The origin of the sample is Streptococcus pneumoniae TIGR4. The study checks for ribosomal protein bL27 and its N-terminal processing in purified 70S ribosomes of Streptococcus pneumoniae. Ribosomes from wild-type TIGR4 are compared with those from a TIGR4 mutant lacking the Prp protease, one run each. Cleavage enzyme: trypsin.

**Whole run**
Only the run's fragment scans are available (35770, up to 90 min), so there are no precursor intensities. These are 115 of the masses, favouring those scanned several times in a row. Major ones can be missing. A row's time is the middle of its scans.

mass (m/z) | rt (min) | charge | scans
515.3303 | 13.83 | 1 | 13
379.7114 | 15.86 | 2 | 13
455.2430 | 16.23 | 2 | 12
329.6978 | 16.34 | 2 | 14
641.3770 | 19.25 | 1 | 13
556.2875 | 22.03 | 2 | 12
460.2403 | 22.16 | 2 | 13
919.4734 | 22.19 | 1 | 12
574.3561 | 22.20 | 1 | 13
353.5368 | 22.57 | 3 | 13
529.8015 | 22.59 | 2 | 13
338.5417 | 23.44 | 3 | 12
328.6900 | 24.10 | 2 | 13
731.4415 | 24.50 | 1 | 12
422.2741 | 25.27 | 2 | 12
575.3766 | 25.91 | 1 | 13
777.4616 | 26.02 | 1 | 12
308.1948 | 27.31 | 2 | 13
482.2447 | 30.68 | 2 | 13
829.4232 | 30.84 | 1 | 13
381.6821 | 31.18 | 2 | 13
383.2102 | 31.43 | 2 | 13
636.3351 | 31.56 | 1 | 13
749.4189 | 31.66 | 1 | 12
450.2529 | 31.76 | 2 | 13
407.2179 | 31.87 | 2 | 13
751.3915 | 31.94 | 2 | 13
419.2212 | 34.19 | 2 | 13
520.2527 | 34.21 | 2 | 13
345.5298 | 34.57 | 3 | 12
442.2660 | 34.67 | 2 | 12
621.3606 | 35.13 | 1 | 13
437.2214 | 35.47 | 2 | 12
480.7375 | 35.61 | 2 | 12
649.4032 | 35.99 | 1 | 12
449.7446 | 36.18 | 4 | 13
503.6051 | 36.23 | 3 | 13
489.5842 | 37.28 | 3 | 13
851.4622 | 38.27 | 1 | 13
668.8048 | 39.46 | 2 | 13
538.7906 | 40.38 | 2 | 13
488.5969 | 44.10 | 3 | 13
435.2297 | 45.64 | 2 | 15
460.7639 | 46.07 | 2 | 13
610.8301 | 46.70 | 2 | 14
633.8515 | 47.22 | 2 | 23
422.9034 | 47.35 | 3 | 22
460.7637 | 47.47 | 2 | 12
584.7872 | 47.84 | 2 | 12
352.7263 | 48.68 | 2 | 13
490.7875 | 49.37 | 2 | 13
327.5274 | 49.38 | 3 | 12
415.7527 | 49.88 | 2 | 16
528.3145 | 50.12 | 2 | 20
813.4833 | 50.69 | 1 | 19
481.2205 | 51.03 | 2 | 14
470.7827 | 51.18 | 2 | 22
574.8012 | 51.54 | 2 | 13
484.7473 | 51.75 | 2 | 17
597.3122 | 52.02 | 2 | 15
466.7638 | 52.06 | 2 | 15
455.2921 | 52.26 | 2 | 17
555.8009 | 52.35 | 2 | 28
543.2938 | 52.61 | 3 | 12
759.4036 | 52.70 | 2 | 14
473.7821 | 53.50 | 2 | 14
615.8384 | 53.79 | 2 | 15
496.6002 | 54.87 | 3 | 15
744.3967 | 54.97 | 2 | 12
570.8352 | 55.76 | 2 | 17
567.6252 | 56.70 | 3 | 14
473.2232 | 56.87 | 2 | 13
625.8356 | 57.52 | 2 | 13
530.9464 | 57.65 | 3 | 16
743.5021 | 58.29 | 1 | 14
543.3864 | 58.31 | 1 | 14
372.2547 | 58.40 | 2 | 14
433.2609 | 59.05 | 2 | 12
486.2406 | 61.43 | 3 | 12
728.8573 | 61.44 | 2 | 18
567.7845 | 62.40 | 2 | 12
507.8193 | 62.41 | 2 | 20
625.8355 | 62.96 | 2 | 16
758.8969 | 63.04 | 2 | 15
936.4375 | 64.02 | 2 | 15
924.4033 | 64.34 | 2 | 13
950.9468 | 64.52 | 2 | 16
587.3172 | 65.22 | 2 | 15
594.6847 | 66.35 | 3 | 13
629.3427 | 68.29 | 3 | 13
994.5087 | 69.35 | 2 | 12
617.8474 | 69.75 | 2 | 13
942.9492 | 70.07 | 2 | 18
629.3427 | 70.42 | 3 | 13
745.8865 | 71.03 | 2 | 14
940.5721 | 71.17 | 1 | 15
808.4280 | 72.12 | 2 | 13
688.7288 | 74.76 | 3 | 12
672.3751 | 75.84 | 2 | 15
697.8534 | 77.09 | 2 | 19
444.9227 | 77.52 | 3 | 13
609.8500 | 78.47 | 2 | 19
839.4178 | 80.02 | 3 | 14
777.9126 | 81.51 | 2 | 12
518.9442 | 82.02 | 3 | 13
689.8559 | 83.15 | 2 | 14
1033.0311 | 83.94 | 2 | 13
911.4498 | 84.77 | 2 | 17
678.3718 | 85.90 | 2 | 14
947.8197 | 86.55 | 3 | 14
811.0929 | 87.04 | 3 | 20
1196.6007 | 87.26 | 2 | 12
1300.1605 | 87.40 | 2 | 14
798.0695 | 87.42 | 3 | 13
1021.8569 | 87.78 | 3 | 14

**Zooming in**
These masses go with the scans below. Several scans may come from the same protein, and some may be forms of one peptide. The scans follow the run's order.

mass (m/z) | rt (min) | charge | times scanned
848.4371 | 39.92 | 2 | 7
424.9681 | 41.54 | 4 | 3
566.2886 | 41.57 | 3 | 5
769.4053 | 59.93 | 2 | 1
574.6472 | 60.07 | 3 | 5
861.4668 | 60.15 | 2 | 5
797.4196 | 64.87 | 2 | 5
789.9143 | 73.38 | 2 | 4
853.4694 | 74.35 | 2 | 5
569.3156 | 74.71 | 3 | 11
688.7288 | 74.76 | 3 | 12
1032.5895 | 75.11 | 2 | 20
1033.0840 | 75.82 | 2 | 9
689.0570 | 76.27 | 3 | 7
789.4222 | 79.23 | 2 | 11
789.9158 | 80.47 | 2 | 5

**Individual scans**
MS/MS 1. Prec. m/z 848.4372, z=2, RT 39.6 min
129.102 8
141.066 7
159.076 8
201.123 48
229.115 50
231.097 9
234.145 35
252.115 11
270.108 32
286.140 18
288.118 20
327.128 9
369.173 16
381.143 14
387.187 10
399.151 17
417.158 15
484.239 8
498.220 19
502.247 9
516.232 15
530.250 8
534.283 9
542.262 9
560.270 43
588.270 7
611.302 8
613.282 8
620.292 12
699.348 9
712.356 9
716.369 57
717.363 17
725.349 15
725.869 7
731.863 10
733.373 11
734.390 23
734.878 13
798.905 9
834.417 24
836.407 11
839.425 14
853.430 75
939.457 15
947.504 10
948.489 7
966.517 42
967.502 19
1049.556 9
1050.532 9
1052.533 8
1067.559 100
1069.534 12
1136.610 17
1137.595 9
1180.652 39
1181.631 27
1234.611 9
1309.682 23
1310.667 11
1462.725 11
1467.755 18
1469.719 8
Leading candidate: VEGTEITLHRPNDSK - 0.99
From: Large ribosomal subunit protein uL6 (rplF, Q97SU7)
Assigned peaks: 1067.559 (y9); 853.430 (y7); 716.369 (y6); 229.115 (b2); 201.123 (a2); 560.270 (y5); 966.517 (y8); 1180.652 (y10); 234.145 (y2); 270.108 (int EGT-18); 1309.682 (y11); 734.390 (y13(2+)); 288.118 (int EGT); 498.220 (b5-18); 1467.755 (y13); 286.140 (b3); 1136.610 (b10); 369.173 (b4-18); 516.232 (b5); 839.425 (prec-18(2+)); 836.407 (y7-17); 1462.725 (b13); 387.187 (b4); 731.863 (b13(2+)); 1049.556 (y9-18); 699.348 (y6-17); 712.356 (b7-18); 798.905 (y14(2+)); 542.262 (y5-18); 327.128 (int PND); 534.283 (y9(2+)); 1050.532 (y9-17); 231.097 (int TE); 611.302 (b6-18); 159.076 (int GT); 129.102 (y1-18); 141.066 (int GT-18); 948.489 (y8-18); 725.869 (y13-17(2+))

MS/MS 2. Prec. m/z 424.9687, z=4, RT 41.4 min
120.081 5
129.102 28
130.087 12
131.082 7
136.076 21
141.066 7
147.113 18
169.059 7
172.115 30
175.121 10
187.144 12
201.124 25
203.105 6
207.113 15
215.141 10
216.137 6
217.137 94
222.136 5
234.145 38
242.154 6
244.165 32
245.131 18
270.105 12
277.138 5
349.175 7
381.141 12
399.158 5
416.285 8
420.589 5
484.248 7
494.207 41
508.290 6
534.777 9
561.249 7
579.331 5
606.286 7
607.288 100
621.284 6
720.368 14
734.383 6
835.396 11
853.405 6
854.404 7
Compared with scan 1, the neutral mass is about 0.99 Da heavier. Shared peaks include scan 1's y2. Shifted by that mass, divided by the ion's charge: scan 1's y5 to 561.249, y7 to 854.404, y9(2+) to 534.777.
Leading candidate: VEGTEITLHRPN(+0.98)DSK - 0.95
From: Large ribosomal subunit protein uL6 (rplF, Q97SU7)
Assigned peaks: 234.145 (y2); 129.102 (y1-18); 201.124 (a2); 147.113 (y1); 130.087 (y1-17); 534.777 (y9(2+)); 484.248 (y8(2+)); 561.249 (y5); 854.404 (y7); 349.175 (y3); 216.137 (y2-18)

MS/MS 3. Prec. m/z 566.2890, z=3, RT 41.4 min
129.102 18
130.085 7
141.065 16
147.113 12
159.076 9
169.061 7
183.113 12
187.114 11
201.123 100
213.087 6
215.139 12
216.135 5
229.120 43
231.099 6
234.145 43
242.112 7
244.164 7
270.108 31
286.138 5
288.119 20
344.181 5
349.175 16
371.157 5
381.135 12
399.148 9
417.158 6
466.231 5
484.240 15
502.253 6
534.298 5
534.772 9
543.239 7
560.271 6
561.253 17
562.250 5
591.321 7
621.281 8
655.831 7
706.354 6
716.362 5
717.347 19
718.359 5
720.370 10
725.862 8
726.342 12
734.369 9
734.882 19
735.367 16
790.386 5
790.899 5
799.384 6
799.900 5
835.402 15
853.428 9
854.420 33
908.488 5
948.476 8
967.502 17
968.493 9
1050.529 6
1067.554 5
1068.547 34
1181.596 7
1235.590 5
The same neutral mass as scan 2, at another charge and at about the same time. The peaks in common include that scan's y1, y2, y3, y5, y7 and y9(2+).
Leading candidate: VEGTEITLHRPN(+0.98)DSK - 0.95
From: Large ribosomal subunit protein uL6 (rplF, Q97SU7)
Assigned peaks: 201.123 (a2); 229.120 (b2); 234.145 (y2); 1068.547 (y9); 854.420 (y7); 270.108 (int EGT-18); 288.119 (int EGT); 734.882 (y13(2+)); 717.347 (y6); 129.102 (y1-18); 561.253 (y5); 967.502 (y8); 141.065 (int GT-18); 349.175 (y3); 215.139 (int IT); 147.113 (y1); 534.772 (y9(2+)); 159.076 (int GT); 725.862 (y13-18(2+)); 130.085 (y1-17); 543.239 (y5-18); 591.321 (y10(2+)); 655.831 (y11(2+)); 231.099 (int TE); 799.384 (y14(2+)); 1050.529 (y9-18); 706.354 (y12(2+)); 213.087 (int PN(+0.98)); 286.138 (b3); 216.135 (y2-18); 790.386 (y14-18(2+)); 344.181 (int TEI)

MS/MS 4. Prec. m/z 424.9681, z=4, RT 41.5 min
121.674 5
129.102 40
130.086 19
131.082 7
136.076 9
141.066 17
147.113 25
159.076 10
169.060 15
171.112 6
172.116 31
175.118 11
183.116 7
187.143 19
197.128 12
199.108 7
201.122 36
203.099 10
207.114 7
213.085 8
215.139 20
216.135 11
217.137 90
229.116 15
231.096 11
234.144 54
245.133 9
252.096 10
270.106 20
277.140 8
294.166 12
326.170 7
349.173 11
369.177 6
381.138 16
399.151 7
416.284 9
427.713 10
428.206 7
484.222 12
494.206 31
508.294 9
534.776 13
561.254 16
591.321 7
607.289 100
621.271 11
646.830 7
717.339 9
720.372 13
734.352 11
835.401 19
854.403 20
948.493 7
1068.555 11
Same neutral mass as scan 3, in a different charge state and at about the same time. The peaks in common include scan 3's y2, y3, y5, y6, y7, y9, y9(2+) and y10(2+).
Leading candidate: VEGTEITLHRPN(+0.98)DSK - 0.95
From: Large ribosomal subunit protein uL6 (rplF, Q97SU7)
Assigned peaks: 234.144 (y2); 129.102 (y1-18); 201.122 (a2); 147.113 (y1); 854.403 (y7); 130.086 (y1-17); 561.254 (y5); 229.116 (b2); 534.776 (y9(2+)); 349.173 (y3); 216.135 (y2-18); 1068.555 (y9); 427.713 (y7(2+)); 717.339 (y6); 646.830 (y11-18(2+)); 591.321 (y10(2+)); 369.177 (b4-18)

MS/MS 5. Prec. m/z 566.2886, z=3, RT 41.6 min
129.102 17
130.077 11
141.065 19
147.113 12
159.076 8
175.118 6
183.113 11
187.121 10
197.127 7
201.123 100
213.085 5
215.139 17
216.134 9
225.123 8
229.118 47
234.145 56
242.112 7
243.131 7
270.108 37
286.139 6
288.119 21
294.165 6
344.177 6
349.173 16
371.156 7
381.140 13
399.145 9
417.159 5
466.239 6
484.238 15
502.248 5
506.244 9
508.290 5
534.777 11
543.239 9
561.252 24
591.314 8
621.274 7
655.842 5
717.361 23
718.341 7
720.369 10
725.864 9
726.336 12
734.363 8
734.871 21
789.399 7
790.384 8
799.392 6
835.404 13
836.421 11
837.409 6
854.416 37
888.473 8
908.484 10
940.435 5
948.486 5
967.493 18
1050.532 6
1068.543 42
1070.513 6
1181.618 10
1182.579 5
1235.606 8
Same neutral mass as scan 4, in a different charge state and at about the same time. The peaks in common include scan 4's y1, y2, y3, y5, y7, y9, y9(2+) and y10(2+).
Leading candidate: VEGTEITLHRPN(+0.98)DSK - 0.98
From: Large ribosomal subunit protein uL6 (rplF, Q97SU7)
Assigned peaks: 201.123 (a2); 234.145 (y2); 229.118 (b2); 1068.543 (y9); 270.108 (int EGT-18); 854.416 (y7); 561.252 (y5); 717.361 (y6); 288.119 (int EGT); 734.871 (y13(2+)); 141.065 (int GT-18); 967.493 (y8); 129.102 (y1-18); 215.139 (int IT); 349.173 (y3); 147.113 (y1); 534.777 (y9(2+)); 1181.618 (y10); 543.239 (y5-18); 216.134 (y2-18); 506.244 (int HRPN(+0.98)); 725.864 (y13-18(2+)); 790.384 (y14-18(2+)); 159.076 (int GT); 591.314 (y10(2+)); 197.127 (int IT-18); 799.392 (y14(2+)); 1050.532 (y9-18); 286.139 (b3); 655.842 (y11(2+)); 213.085 (int PN(+0.98)); 417.159 (int EGTE)

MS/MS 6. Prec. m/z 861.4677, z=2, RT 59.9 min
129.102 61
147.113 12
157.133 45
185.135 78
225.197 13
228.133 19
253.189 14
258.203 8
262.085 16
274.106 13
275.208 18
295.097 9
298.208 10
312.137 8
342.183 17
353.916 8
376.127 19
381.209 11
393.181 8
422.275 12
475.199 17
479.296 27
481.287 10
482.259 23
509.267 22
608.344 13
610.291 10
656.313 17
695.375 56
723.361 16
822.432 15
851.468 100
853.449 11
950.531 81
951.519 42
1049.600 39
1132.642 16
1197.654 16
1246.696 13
Leading candidate: ALLNNM(+15.99)VVGVSEGFKK - 0.99
From: Large ribosomal subunit protein uL6 (rplF, Q97SU7)
Assigned peaks: 851.468 (y8); 950.531 (y9); 129.102 (y1-18); 695.375 (y6); 157.133 (a2); 1049.600 (y10); 479.296 (y4); 509.267 (b5-17); 228.133 (int LN); 376.127 (int NNM(+15.99)); 275.208 (y2); 475.199 (int NNM(+15.99)V); 656.313 (b6-17); 262.085 (int NM(+15.99)); 1132.642 (y11-64); 608.344 (y5); 147.113 (y1); 422.275 (y3); 853.449 (b8-18); 298.208 (b3)

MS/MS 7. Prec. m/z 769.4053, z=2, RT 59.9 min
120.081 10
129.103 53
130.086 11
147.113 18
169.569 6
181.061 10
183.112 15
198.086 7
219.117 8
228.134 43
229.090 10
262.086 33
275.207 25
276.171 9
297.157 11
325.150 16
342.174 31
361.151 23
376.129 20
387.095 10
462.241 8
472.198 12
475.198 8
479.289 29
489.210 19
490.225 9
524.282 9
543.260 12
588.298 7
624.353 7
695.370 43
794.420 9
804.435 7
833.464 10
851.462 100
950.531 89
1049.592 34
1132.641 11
Against scan 6, this peptide measures about 184.12 Da lighter. The peaks in common include that scan's y1, y2, y4, y6, y8, y9 and y10.
Leading candidate: LNNM(+15.99)VVGVSEGFKK - 0.99
From: Large ribosomal subunit protein uL6 (rplF, Q97SU7)
Assigned peaks: 851.462 (y8); 950.531 (y9); 129.103 (y1-18); 695.370 (y6); 228.134 (b2); 1049.592 (y10); 262.086 (int NM(+15.99)); 342.174 (b3); 479.289 (y4); 275.207 (y2); 361.151 (int NM(+15.99)V); 376.129 (int NNM(+15.99)); 489.210 (b4); 147.113 (y1); 325.150 (b3-17); 130.086 (y1-17); 229.090 (int NN); 120.081 (immonium F); 524.282 (b5-64); 276.171 (int FK); 475.198 (int NNM(+15.99)V)

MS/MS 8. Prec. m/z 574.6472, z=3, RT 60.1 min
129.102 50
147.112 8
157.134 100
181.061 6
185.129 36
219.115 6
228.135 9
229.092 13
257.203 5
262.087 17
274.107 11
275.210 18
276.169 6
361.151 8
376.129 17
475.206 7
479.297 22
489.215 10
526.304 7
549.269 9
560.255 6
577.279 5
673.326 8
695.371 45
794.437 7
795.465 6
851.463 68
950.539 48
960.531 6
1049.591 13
Same neutral mass as scan 6, in a different charge state and at about the same time. The peaks in common include that scan's y1, y2, y4, y6, y8, y9 and y10.
Leading candidate: ALLNNM(+15.99)VVGVSEGFKK - 0.99
From: Large ribosomal subunit protein uL6 (rplF, Q97SU7)
Assigned peaks: 157.134 (a2); 851.463 (y8); 129.102 (y1-18); 950.539 (y9); 695.371 (y6); 185.129 (b2); 479.297 (y4); 275.210 (y2); 376.129 (int NNM(+15.99)); 262.087 (int NM(+15.99)); 1049.591 (y10); 229.092 (int NN); 489.215 (int LNNM(+15.99)); 228.135 (int LN); 673.326 (b6); 361.151 (int NM(+15.99)V); 147.112 (y1); 526.304 (b5); 794.437 (y7); 276.169 (int FK)

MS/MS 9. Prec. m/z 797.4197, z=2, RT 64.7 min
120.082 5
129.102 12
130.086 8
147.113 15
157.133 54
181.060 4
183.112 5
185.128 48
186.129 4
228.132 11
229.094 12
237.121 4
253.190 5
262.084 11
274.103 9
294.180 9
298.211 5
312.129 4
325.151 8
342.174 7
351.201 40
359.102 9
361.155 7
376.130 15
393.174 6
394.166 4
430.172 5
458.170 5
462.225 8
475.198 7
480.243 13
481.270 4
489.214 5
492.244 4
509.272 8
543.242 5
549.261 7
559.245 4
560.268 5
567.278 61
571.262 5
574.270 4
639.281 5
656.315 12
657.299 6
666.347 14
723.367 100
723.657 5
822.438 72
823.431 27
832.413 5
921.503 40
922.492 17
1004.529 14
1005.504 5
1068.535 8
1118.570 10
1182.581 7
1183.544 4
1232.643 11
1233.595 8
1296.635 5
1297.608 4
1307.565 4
Against scan 8, the neutral mass is about 128.09 Da lighter. Recurring here: scan 8's b2 and y1. Moved by the same mass: scan 8's y4 to 351.201 (y3 here), y6 to 567.278 (y5 here), y7 to 666.347 (y6 here), y8 to 723.367 (y7 here), y9 to 822.438 (y8 here).
Leading candidate: ALLNNM(+15.99)VVGVSEGFK - 0.99
From: Large ribosomal subunit protein uL6 (rplF, Q97SU7)
Assigned peaks: 723.367 (y7); 822.438 (y8); 567.278 (y5); 157.133 (a2); 185.128 (b2); 351.201 (y3); 921.503 (y9); 376.130 (int NNM(+15.99)); 147.113 (y1); 666.347 (y6); 480.243 (y4); 656.315 (b6-17); 129.102 (y1-18); 229.094 (int NN); 262.084 (int NM(+15.99)); 228.132 (int LN); 274.103 (int SEG); 294.180 (y2); 1068.535 (y10); 130.086 (y1-17); 509.272 (b5-17); 549.261 (y5-18); 475.198 (int NNM(+15.99)V); 361.155 (int NM(+15.99)V); 1182.581 (y11); 120.082 (immonium F); 489.214 (int LNNM(+15.99)); 1296.635 (y12); 298.211 (b3); 186.129 (b2+i)

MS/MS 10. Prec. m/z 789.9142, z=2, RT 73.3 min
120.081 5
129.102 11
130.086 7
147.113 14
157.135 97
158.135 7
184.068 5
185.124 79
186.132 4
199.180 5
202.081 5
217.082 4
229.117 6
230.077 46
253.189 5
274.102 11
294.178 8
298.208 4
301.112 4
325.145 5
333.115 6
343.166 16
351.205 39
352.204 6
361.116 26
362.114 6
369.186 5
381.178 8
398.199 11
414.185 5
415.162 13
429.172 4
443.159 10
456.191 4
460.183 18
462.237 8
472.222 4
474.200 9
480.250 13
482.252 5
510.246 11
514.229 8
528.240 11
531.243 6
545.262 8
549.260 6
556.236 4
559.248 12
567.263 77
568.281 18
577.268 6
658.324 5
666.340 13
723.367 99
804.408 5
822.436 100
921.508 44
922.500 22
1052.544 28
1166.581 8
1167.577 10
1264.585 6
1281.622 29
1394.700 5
Relative to scan 9, this peptide measures about 15.01 Da lighter. Shared peaks include that scan's y1, y2, y3, y4, y6, y7, y8 and y9. Shifted by that mass: that scan's y11 to 1167.577, y12 to 1281.622.
Leading candidate: ALLNN(+0.98)MVVGVSEGFK - 0.55; or ALLN(+0.98)NMVVGVSEGFK - 0.40
Too few site-determining ions to place the modification firmly.
From: Large ribosomal subunit protein uL6 (rplF, Q97SU7)
Assigned peaks (first sequence): 822.436 (y8); 723.367 (y7); 157.135 (a2); 230.077 (int NN(+0.98)); 921.508 (y9); 351.205 (y3); 1281.622 (y12); 1052.544 (y10); 361.116 (int NN(+0.98)M); 147.113 (y1); 480.250 (y4); 666.340 (y6); 274.102 (int SEG); 129.102 (y1-18); 1167.577 (y11); 474.200 (int LNN(+0.98)M); 294.178 (y2); 462.237 (y4-18); 130.086 (y1-17); 549.260 (y5-18); 1264.585 (y12-17); 120.081 (immonium F); 202.081 (int NN(+0.98)-28); 1394.700 (y13); 658.324 (b6); 217.082 (int SE); 298.208 (b3)

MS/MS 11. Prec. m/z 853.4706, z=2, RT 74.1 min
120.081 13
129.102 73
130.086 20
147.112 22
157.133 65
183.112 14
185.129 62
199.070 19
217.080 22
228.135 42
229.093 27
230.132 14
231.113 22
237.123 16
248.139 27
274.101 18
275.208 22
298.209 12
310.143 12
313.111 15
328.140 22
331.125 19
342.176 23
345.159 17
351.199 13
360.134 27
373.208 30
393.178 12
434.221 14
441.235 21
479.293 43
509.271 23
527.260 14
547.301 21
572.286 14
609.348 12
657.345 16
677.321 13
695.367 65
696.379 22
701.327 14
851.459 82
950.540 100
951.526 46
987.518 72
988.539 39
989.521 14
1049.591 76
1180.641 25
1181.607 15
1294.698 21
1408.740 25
Relative to scan 8, this peptide measures about 15.99 Da lighter. Shared peaks include scan 8's b2, y1, y2, y4, y6, y8, y9 and y10. Shifted by that mass: that scan's b6 to 657.345.
Leading candidate: ALLNNMVVGVSEGFKK - 0.99
From: Large ribosomal subunit protein uL6 (rplF, Q97SU7)
Assigned peaks: 950.540 (y9); 851.459 (y8); 1049.591 (y10); 129.102 (y1-18); 695.367 (y6); 157.133 (a2); 185.129 (b2); 479.293 (y4); 228.135 (int LN); 229.093 (int NN); 360.134 (int NNM); 1180.641 (y11); 1408.740 (y13); 509.271 (b5-17); 342.176 (int LNN); 275.208 (y2); 217.080 (int SE); 147.112 (y1); 1294.698 (y12); 130.086 (y1-17); 199.070 (int SE-18); 345.159 (int NMV); 657.345 (b6); 120.081 (immonium F); 298.209 (b3)

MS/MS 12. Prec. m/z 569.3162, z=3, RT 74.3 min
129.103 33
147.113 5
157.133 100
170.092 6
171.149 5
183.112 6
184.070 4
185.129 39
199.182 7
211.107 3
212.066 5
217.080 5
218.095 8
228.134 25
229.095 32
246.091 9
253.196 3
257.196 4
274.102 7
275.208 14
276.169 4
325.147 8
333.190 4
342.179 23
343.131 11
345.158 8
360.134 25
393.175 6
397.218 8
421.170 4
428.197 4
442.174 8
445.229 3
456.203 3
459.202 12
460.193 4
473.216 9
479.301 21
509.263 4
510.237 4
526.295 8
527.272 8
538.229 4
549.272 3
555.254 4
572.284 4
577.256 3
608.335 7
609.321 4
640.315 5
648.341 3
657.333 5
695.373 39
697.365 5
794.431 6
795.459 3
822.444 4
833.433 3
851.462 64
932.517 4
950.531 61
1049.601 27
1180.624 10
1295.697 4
Same neutral mass as scan 11, at another charge and at about the same time. The peaks in common include that scan's y1, y2, y4, y6, y8, y9, y10 and y11.
Leading candidate: ALLNNMVVGVSEGFKK - 0.99
From: Large ribosomal subunit protein uL6 (rplF, Q97SU7)
Assigned peaks: 157.133 (a2); 851.462 (y8); 950.531 (y9); 695.373 (y6); 185.129 (b2); 129.103 (y1-18); 229.095 (int NN); 1049.601 (y10); 360.134 (int NNM); 228.134 (int LN); 342.179 (int LNN); 479.301 (y4); 275.208 (y2); 459.202 (int NNMV); 1180.624 (y11); 473.216 (int LNNM); 246.091 (int NM); 345.158 (int NMV); 526.295 (b5); 218.095 (int NM-28); 608.335 (y5); 274.102 (int SEG); 794.431 (y7); 147.113 (y1); 657.333 (b6); 217.080 (int SE); 640.315 (b6-17); 333.190 (int GFK); 932.517 (y9-18); 257.196 (y2-18); 276.169 (int FK); 421.170 (int SEGF)

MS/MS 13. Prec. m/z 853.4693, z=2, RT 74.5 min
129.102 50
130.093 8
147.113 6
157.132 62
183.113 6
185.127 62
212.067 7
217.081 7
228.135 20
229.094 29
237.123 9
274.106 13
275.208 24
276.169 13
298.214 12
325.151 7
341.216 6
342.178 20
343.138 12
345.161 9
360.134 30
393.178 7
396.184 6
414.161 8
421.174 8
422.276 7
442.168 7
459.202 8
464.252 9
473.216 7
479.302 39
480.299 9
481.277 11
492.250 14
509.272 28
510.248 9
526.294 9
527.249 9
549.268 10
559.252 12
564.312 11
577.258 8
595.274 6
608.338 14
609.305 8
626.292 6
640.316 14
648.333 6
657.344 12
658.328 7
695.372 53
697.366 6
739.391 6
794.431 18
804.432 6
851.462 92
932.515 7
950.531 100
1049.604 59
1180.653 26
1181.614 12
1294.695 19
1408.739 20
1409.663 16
Same precursor as scan 11 and at about the same time. Shared peaks include scan 11's y4, y6, y8, y9, y10, y11, y12 and y13.
Leading candidate: ALLNNMVVGVSEGFKK - 0.99
From: Large ribosomal subunit protein uL6 (rplF, Q97SU7)
Assigned peaks: 950.531 (y9); 851.462 (y8); 185.127 (b2); 157.132 (a2); 1049.604 (y10); 695.372 (y6); 129.102 (y1-18); 479.302 (y4); 360.134 (int NNM); 229.094 (int NN); 509.272 (b5-17); 1180.653 (y11); 275.208 (y2); 228.135 (int LN); 342.178 (int LNN); 1408.739 (y13); 1294.695 (y12); 794.431 (y7); 608.338 (y5); 640.316 (b6-17); 274.106 (int SEG); 276.169 (int FK); 657.344 (b6); 298.214 (b3); 526.294 (b5); 345.161 (int NMV); 459.202 (int NNMV); 421.174 (int SEGF); 422.276 (y3); 473.216 (int LNNM); 217.081 (int SE); 932.515 (y9-18); 147.113 (y1); 341.216 (int LLN); 739.391 (b7-17)

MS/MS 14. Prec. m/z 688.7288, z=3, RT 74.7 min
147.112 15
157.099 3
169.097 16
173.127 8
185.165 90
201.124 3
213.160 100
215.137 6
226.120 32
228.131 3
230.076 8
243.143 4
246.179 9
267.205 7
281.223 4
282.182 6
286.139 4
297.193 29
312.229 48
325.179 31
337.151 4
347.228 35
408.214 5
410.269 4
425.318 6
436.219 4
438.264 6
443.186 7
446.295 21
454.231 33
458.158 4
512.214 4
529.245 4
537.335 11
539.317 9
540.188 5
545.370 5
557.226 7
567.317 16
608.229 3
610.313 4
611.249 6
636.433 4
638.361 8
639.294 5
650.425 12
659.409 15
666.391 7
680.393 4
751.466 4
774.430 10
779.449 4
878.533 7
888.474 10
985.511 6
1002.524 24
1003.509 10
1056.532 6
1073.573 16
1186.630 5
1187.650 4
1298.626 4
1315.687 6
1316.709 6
Leading candidate: VIVLPAGVELANNDNVVTVK - 0.99
From: Large ribosomal subunit protein uL6 (rplF, Q97SU7)
Assigned peaks: 213.160 (b2); 185.165 (a2); 312.229 (b3); 347.228 (y3); 454.231 (int PAGVE); 226.120 (int PAG); 1002.524 (y9); 446.295 (y4); 1073.573 (y10); 169.097 (int PA); 567.317 (int PAGVEL); 147.112 (y1); 659.409 (y6); 650.425 (b7); 888.474 (y8); 774.430 (y7); 246.179 (y2); 230.076 (int ND); 173.127 (int VT-28); 878.533 (b9); 443.186 (int NDNV); 985.511 (y9-17); 282.182 (int LPA); 1056.532 (y10-17); 1315.687 (y12); 215.137 (y4-17(2+)); 425.318 (b4); 1186.630 (y11); 545.370 (y5); 286.139 (int GVE); 201.124 (int VT); 157.099 (int GV)

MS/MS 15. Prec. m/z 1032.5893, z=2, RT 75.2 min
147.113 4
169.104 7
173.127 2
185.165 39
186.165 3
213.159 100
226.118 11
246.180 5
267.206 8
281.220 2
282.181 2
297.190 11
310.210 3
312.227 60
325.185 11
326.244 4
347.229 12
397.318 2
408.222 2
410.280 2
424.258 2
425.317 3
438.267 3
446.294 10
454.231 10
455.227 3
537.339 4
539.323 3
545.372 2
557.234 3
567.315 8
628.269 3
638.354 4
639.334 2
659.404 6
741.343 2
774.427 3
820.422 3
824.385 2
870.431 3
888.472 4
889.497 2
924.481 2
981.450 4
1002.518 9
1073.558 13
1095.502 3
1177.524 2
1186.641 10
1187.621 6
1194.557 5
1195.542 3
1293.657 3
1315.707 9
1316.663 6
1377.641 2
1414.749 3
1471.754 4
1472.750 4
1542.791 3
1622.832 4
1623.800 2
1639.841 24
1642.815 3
Same neutral mass as scan 14, in a different charge state. The peaks in common include that scan's y5, y6, y7, y8, y9, y10, y11 and y12.
Leading candidate: VIVLPAGVELANNDNVVTVK - 0.99
From: Large ribosomal subunit protein uL6 (rplF, Q97SU7)
Assigned peaks: 213.159 (b2); 312.227 (b3); 185.165 (a2); 1639.841 (y16); 1073.558 (y10); 347.229 (y3); 325.185 (int PAGV); 226.118 (int PAG); 454.231 (int PAGVE); 1186.641 (y11); 446.294 (y4); 1315.707 (y12); 1002.518 (y9); 567.315 (int PAGVEL); 659.404 (y6); 246.180 (y2); 1472.750 (y14+i); 888.472 (y8); 147.113 (y1); 1471.754 (y14); 326.244 (int IVL); 1622.832 (y16-17); 1542.791 (y15); 774.427 (y7); 1414.749 (y13); 425.317 (b4); 310.210 (int VLP); 820.422 (y16(2+)); 397.318 (a4); 282.181 (int LPA); 545.372 (y5)

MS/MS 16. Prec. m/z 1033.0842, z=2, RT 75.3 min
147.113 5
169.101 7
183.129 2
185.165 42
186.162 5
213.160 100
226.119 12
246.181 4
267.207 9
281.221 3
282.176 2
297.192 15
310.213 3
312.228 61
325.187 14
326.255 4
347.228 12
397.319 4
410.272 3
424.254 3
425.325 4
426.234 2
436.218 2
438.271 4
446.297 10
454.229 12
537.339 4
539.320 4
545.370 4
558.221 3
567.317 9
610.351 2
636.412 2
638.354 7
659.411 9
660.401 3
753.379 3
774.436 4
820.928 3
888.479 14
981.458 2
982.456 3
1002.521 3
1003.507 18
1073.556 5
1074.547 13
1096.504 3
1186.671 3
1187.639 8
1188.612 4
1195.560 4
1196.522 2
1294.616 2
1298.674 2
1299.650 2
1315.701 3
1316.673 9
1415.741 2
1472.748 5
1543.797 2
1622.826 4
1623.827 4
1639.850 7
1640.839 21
Compared with scan 14, this peptide measures about 0.99 Da heavier. Recurring here: that scan's y1, y2, y3, y4, y5, y6, y7 and y8. Moved by the same mass: that scan's y9 to 1003.507, y10 to 1074.547, y11 to 1187.639, y12 to 1316.673.
Leading candidate: VIVLPAGVELAN(+0.98)NDNVVTVK - 0.95
From: Large ribosomal subunit protein uL6 (rplF, Q97SU7)
Assigned peaks: 213.160 (b2); 312.228 (b3); 185.165 (a2); 1640.839 (y16); 1003.507 (y9); 888.479 (y8); 325.187 (int PAGV); 1074.547 (y10); 347.228 (y3); 454.229 (int PAGVE); 226.119 (int PAG); 446.297 (y4); 567.317 (int PAGVEL); 1316.673 (y12); 659.411 (y6); 1187.639 (y11); 1472.748 (y14); 147.113 (y1); 774.436 (y7); 1623.827 (y16-17); 246.181 (y2); 545.370 (y5); 1622.826 (y16-18); 310.213 (int VLP); 820.928 (y16(2+)); 1543.797 (y15); 1415.741 (y13); 1299.650 (y12-17)

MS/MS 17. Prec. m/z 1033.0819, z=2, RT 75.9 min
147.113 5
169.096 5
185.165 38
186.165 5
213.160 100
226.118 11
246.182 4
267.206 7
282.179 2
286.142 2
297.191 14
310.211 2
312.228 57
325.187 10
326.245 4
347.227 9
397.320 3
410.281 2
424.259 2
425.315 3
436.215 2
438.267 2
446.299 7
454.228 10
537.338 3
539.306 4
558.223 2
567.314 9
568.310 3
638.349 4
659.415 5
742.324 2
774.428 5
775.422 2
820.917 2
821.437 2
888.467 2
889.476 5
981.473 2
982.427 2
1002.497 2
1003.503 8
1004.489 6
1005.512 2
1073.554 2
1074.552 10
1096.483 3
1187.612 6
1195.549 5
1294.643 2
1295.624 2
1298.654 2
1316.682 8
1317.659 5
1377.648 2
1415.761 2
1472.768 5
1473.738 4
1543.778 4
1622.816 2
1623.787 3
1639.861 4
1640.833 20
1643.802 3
The same precursor as scan 16. A modification may sit on another residue here, which would move the fragments between the two sites. Recurring here: scan 16's y10, y11, y12, y13, y14, y15, y16 and y16(2+).
Leading candidate: VIVLPAGVELANN(+0.98)DNVVTVK - 0.60; or VIVLPAGVELAN(+0.98)NDNVVTVK - 0.30; or VIVLPAGVELANNDN(+0.98)VVTVK - 0.05
Too few site-determining ions to place the modification firmly.
From: Large ribosomal subunit protein uL6 (rplF, Q97SU7)
Assigned peaks (first sequence): 213.160 (b2); 312.228 (b3); 185.165 (a2); 1640.833 (y16); 226.118 (int PAG); 1074.552 (y10); 325.187 (int PAGV); 454.228 (int PAGVE); 347.227 (y3); 567.314 (int PAGVEL); 1003.503 (y9); 1316.682 (y12); 446.299 (y4); 1187.612 (y11); 889.476 (y8); 659.415 (y6); 169.096 (int PA); 147.113 (y1); 1472.768 (y14); 774.428 (y7); 246.182 (y2); 1543.778 (y15); 326.245 (int IVL); 397.320 (a4); 425.315 (b4); 820.917 (y16(2+)); 1622.816 (y16-18); 310.211 (int VLP); 286.142 (int GVE); 1298.654 (y12-18); 1415.761 (y13); 282.179 (int LPA)

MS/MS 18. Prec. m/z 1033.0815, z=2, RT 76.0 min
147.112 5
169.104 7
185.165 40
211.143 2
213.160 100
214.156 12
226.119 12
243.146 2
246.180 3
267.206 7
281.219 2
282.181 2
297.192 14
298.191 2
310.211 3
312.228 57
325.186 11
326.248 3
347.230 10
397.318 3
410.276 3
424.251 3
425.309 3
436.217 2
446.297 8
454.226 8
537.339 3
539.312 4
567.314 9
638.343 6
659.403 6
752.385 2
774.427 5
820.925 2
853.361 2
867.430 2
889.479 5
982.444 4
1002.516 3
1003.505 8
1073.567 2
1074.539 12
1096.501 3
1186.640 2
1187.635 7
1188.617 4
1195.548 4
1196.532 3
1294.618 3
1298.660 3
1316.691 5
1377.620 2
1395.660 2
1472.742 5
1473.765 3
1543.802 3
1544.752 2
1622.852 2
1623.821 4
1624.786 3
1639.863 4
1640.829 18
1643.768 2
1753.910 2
The same precursor as scan 16. A modification may sit on another residue here, which would move the fragments between the two sites. Recurring here: that scan's y9, y10, y11, y12, y14, y15, y16 and y16(2+).
Leading candidate: VIVLPAGVELANN(+0.98)DNVVTVK - 0.60; or VIVLPAGVELAN(+0.98)NDNVVTVK - 0.35
Too few site-determining ions to place the modification firmly.
From: Large ribosomal subunit protein uL6 (rplF, Q97SU7)
Assigned peaks (first sequence): 213.160 (b2); 312.228 (b3); 185.165 (a2); 1640.829 (y16); 226.119 (int PAG); 1074.539 (y10); 325.186 (int PAGV); 347.230 (y3); 567.314 (int PAGVEL); 446.297 (y4); 454.226 (int PAGVE); 1003.505 (y9); 1187.635 (y11); 659.403 (y6); 1316.691 (y12); 889.479 (y8); 147.112 (y1); 774.427 (y7); 1472.742 (y14); 1623.821 (y16-17); 246.180 (y2); 1543.802 (y15); 310.211 (int VLP); 1298.660 (y12-18); 425.309 (b4); 397.318 (a4); 282.181 (int LPA); 820.925 (y16(2+)); 1622.852 (y16-18); 1753.910 (y17); 211.143 (int LP)

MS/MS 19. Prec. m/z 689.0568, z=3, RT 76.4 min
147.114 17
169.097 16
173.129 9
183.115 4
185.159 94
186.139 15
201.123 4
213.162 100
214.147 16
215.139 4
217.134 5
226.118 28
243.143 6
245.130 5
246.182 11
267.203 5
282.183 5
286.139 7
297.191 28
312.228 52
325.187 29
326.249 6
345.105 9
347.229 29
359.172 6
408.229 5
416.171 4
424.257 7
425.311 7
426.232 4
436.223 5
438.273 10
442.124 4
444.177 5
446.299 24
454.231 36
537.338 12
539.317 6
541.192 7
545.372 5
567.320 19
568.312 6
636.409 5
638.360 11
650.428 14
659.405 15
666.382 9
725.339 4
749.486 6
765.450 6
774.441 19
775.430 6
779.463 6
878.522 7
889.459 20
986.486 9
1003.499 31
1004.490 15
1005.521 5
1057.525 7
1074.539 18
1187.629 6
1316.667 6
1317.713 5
Same neutral mass as scan 16, at another charge. A modification may sit on another residue here, which would move the fragments between the two sites. The peaks in common include that scan's y4, y5, y6, y7, y9, y10, y11 and y12.
Leading candidate: VIVLPAGVELANN(+0.98)DNVVTVK - 0.95
From: Large ribosomal subunit protein uL6 (rplF, Q97SU7)
Assigned peaks: 213.162 (b2); 312.228 (b3); 454.231 (int PAGVE); 1003.499 (y9); 347.229 (y3); 325.187 (int PAGV); 226.118 (int PAG); 446.299 (y4); 889.459 (y8); 774.441 (y7); 1074.539 (y10); 147.114 (y1); 169.097 (int PA); 659.405 (y6); 650.428 (b7); 246.182 (y2); 173.129 (int VT-28); 345.105 (int NN(+0.98)D); 986.486 (y9-17); 1057.525 (y10-17); 286.139 (int GVE); 425.311 (b4); 878.522 (b9); 1187.629 (y11); 749.486 (b8); 1316.667 (y12); 282.183 (int LPA); 545.372 (y5); 436.223 (y8-18(2+)); 215.139 (y4-17(2+)); 201.123 (int VT); 183.115 (int VT-18)

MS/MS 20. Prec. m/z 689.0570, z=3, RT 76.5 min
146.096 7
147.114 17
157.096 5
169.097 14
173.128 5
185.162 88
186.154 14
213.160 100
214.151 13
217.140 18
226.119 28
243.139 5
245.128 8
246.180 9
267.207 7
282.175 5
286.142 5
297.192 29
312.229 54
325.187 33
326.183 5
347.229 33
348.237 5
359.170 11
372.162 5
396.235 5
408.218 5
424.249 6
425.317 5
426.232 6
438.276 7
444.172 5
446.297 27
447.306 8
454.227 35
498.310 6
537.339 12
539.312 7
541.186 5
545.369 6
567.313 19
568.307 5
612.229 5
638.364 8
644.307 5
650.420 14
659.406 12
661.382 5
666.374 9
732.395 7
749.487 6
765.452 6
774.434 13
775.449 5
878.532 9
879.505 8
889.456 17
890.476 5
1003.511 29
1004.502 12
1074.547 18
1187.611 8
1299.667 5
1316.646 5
The same precursor as scan 19 and at about the same time. The peaks in common include that scan's y5, y6, y7, y8, y9, y10, y11 and y12.
Leading candidate: VIVLPAGVELANN(+0.98)DNVVTVK - 0.95
From: Large ribosomal subunit protein uL6 (rplF, Q97SU7)
Assigned peaks: 213.160 (b2); 185.162 (a2); 312.229 (b3); 454.227 (int PAGVE); 347.229 (y3); 325.187 (int PAGV); 1003.511 (y9); 226.119 (int PAG); 446.297 (y4); 567.313 (int PAGVEL); 1074.547 (y10); 147.114 (y1); 889.456 (y8); 169.097 (int PA); 650.420 (b7); 774.434 (y7); 659.406 (y6); 878.532 (b9); 246.180 (y2); 1187.611 (y11); 545.369 (y5); 749.487 (b8); 1299.667 (y12-17); 425.317 (b4); 444.172 (int N(+0.98)DNV); 157.096 (int GV); 1316.646 (y12)

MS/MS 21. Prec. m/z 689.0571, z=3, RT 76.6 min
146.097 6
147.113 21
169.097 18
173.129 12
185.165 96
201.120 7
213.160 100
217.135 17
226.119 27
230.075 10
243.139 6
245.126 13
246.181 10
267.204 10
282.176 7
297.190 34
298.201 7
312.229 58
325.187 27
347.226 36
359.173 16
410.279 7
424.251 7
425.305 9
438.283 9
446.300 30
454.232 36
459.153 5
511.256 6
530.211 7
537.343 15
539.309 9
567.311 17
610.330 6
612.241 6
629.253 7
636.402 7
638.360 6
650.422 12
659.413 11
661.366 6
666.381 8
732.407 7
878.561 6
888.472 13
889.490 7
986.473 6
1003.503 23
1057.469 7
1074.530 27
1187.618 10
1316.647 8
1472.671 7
The same precursor as scan 20 and at about the same time. A modification may sit on another residue here, which would move the fragments between the two sites. The peaks in common include scan 20's y2, y3, y4, y6, y9, y10, y11 and y12.
Leading candidate: VIVLPAGVELAN(+0.98)NDNVVTVK - 0.95
From: Large ribosomal subunit protein uL6 (rplF, Q97SU7)
Assigned peaks: 213.160 (b2); 185.165 (a2); 312.229 (b3); 347.226 (y3); 446.300 (y4); 325.187 (int PAGV); 226.119 (int PAG); 1074.530 (y10); 1003.503 (y9); 147.113 (y1); 169.097 (int PA); 567.311 (int PAGVEL); 888.472 (y8); 650.422 (b7); 659.413 (y6); 1187.618 (y11); 230.075 (int N(+0.98)N); 246.181 (y2); 425.305 (b4); 1316.647 (y12); 986.473 (y9-17)

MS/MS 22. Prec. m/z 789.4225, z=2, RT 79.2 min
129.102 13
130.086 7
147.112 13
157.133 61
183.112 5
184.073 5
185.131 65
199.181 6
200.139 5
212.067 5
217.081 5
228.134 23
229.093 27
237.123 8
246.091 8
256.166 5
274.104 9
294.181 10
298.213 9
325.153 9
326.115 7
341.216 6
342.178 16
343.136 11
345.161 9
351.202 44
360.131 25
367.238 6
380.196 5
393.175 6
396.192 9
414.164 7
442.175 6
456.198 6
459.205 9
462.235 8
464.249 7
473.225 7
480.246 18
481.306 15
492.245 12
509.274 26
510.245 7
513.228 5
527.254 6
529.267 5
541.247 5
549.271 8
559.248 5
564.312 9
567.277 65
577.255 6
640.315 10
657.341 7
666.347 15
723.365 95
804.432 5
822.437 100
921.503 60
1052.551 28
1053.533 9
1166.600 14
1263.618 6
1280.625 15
Against scan 9, the neutral mass is about 15.99 Da lighter. Shared peaks include that scan's y2, y3, y4, y5, y6, y7, y8 and y9. Moved by the same mass: scan 9's y10 to 1052.551, y11 to 1166.600, y12 to 1280.625.
Leading candidate: ALLNNMVVGVSEGFK - 0.99
From: Large ribosomal subunit protein uL6 (rplF, Q97SU7)
Assigned peaks: 822.437 (y8); 723.365 (y7); 567.277 (y5); 185.131 (b2); 157.133 (a2); 921.503 (y9); 351.202 (y3); 1052.551 (y10); 229.093 (int NN); 509.274 (b5-17); 360.131 (int NNM); 228.134 (int LN); 480.246 (y4); 342.178 (int LNN); 1280.625 (y12); 666.347 (y6); 1166.600 (y11); 129.102 (y1-18); 147.112 (y1); 294.181 (y2); 640.315 (b6-17); 345.161 (int NMV); 274.104 (int SEG); 459.205 (int NNMV); 298.213 (b3); 549.271 (y5-18); 246.091 (int NM); 462.235 (y4-18); 130.086 (y1-17); 657.341 (b6); 341.216 (int LLN); 1263.618 (y12-17); 217.081 (int SE); 804.432 (y8-18); 200.139 (int LN-28); 256.166 (int VVG)

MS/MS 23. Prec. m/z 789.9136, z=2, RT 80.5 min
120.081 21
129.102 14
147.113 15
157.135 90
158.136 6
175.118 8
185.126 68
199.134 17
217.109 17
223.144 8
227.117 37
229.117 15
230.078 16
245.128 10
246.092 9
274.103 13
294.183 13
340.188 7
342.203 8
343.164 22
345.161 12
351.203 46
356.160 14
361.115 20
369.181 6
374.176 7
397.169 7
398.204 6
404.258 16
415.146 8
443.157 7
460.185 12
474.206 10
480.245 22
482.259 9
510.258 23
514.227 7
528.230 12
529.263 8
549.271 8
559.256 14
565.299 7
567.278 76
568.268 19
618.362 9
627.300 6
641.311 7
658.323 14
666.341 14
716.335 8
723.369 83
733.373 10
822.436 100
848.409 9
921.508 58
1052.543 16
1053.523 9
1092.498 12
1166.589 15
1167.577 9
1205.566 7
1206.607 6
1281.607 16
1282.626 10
Relative to scan 22, this peptide measures about 0.98 Da heavier. Recurring here: that scan's y4, y5, y6, y7, y8, y9, y10 and y11. Shifted by that mass: that scan's b6 to 658.323, y12 to 1281.607.
Leading candidate: ALLN(+0.98)NMVVGVSEGFK - 0.80; or ALLNN(+0.98)MVVGVSEGFK - 0.20
Too few site-determining ions to place the modification firmly.
From: Large ribosomal subunit protein uL6 (rplF, Q97SU7)
Assigned peaks (first sequence): 822.436 (y8); 157.135 (a2); 723.369 (y7); 567.278 (y5); 185.126 (b2); 921.508 (y9); 351.203 (y3); 510.258 (b5-17); 480.245 (y4); 343.164 (int LN(+0.98)N); 120.081 (immonium F); 361.115 (int N(+0.98)NM); 230.078 (int N(+0.98)N); 1052.543 (y10); 1281.607 (y12); 1166.589 (y11); 147.113 (y1); 229.117 (int LN(+0.98)); 658.323 (b6); 129.102 (y1-18); 666.341 (y6); 274.103 (int SEG); 294.183 (y2); 345.161 (int NMV); 460.185 (int N(+0.98)NMV); 246.092 (int NM); 342.203 (int LLN(+0.98)); 549.271 (y5-18); 641.311 (y12(2+)); 158.136 (a2+i)

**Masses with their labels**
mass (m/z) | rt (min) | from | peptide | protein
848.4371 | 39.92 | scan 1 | VEGTEITLHRPNDSK | rplF
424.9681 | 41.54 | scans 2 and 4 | VEGTEITLHRPN(+0.98)DSK | rplF
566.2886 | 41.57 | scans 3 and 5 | VEGTEITLHRPN(+0.98)DSK | rplF
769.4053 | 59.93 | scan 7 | LNNM(+15.99)VVGVSEGFKK | rplF
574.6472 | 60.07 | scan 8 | ALLNNM(+15.99)VVGVSEGFKK | rplF
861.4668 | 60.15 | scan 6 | ALLNNM(+15.99)VVGVSEGFKK | rplF
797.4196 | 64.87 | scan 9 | ALLNNM(+15.99)VVGVSEGFK | rplF
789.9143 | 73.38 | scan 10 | ALLNN(+0.98)MVVGVSEGFK (site uncertain) | rplF
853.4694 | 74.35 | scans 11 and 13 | ALLNNMVVGVSEGFKK | rplF
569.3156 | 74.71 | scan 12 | ALLNNMVVGVSEGFKK | rplF
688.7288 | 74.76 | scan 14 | VIVLPAGVELANNDNVVTVK | rplF
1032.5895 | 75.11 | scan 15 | VIVLPAGVELANNDNVVTVK | rplF
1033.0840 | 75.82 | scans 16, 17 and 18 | VIVLPAGVELAN(+0.98)NDNVVTVK | rplF
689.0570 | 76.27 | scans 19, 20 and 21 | VIVLPAGVELANN(+0.98)DNVVTVK | rplF
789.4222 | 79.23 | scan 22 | ALLNNMVVGVSEGFK | rplF
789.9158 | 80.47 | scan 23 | ALLN(+0.98)NMVVGVSEGFK (site uncertain) | rplF

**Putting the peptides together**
- Scans 1, 2, 3, 4, 5, 6, 7, 8, 9, 10, 11, 12, 13, 14, 15, 16, 17, 18, 19, 20, 21, 22 and 23: 5 peptides of Large ribosomal subunit protein uL6 (rplF, Q97SU7). These scans cover residues 8-27, 45-59 and 70-85 of its 178 residues.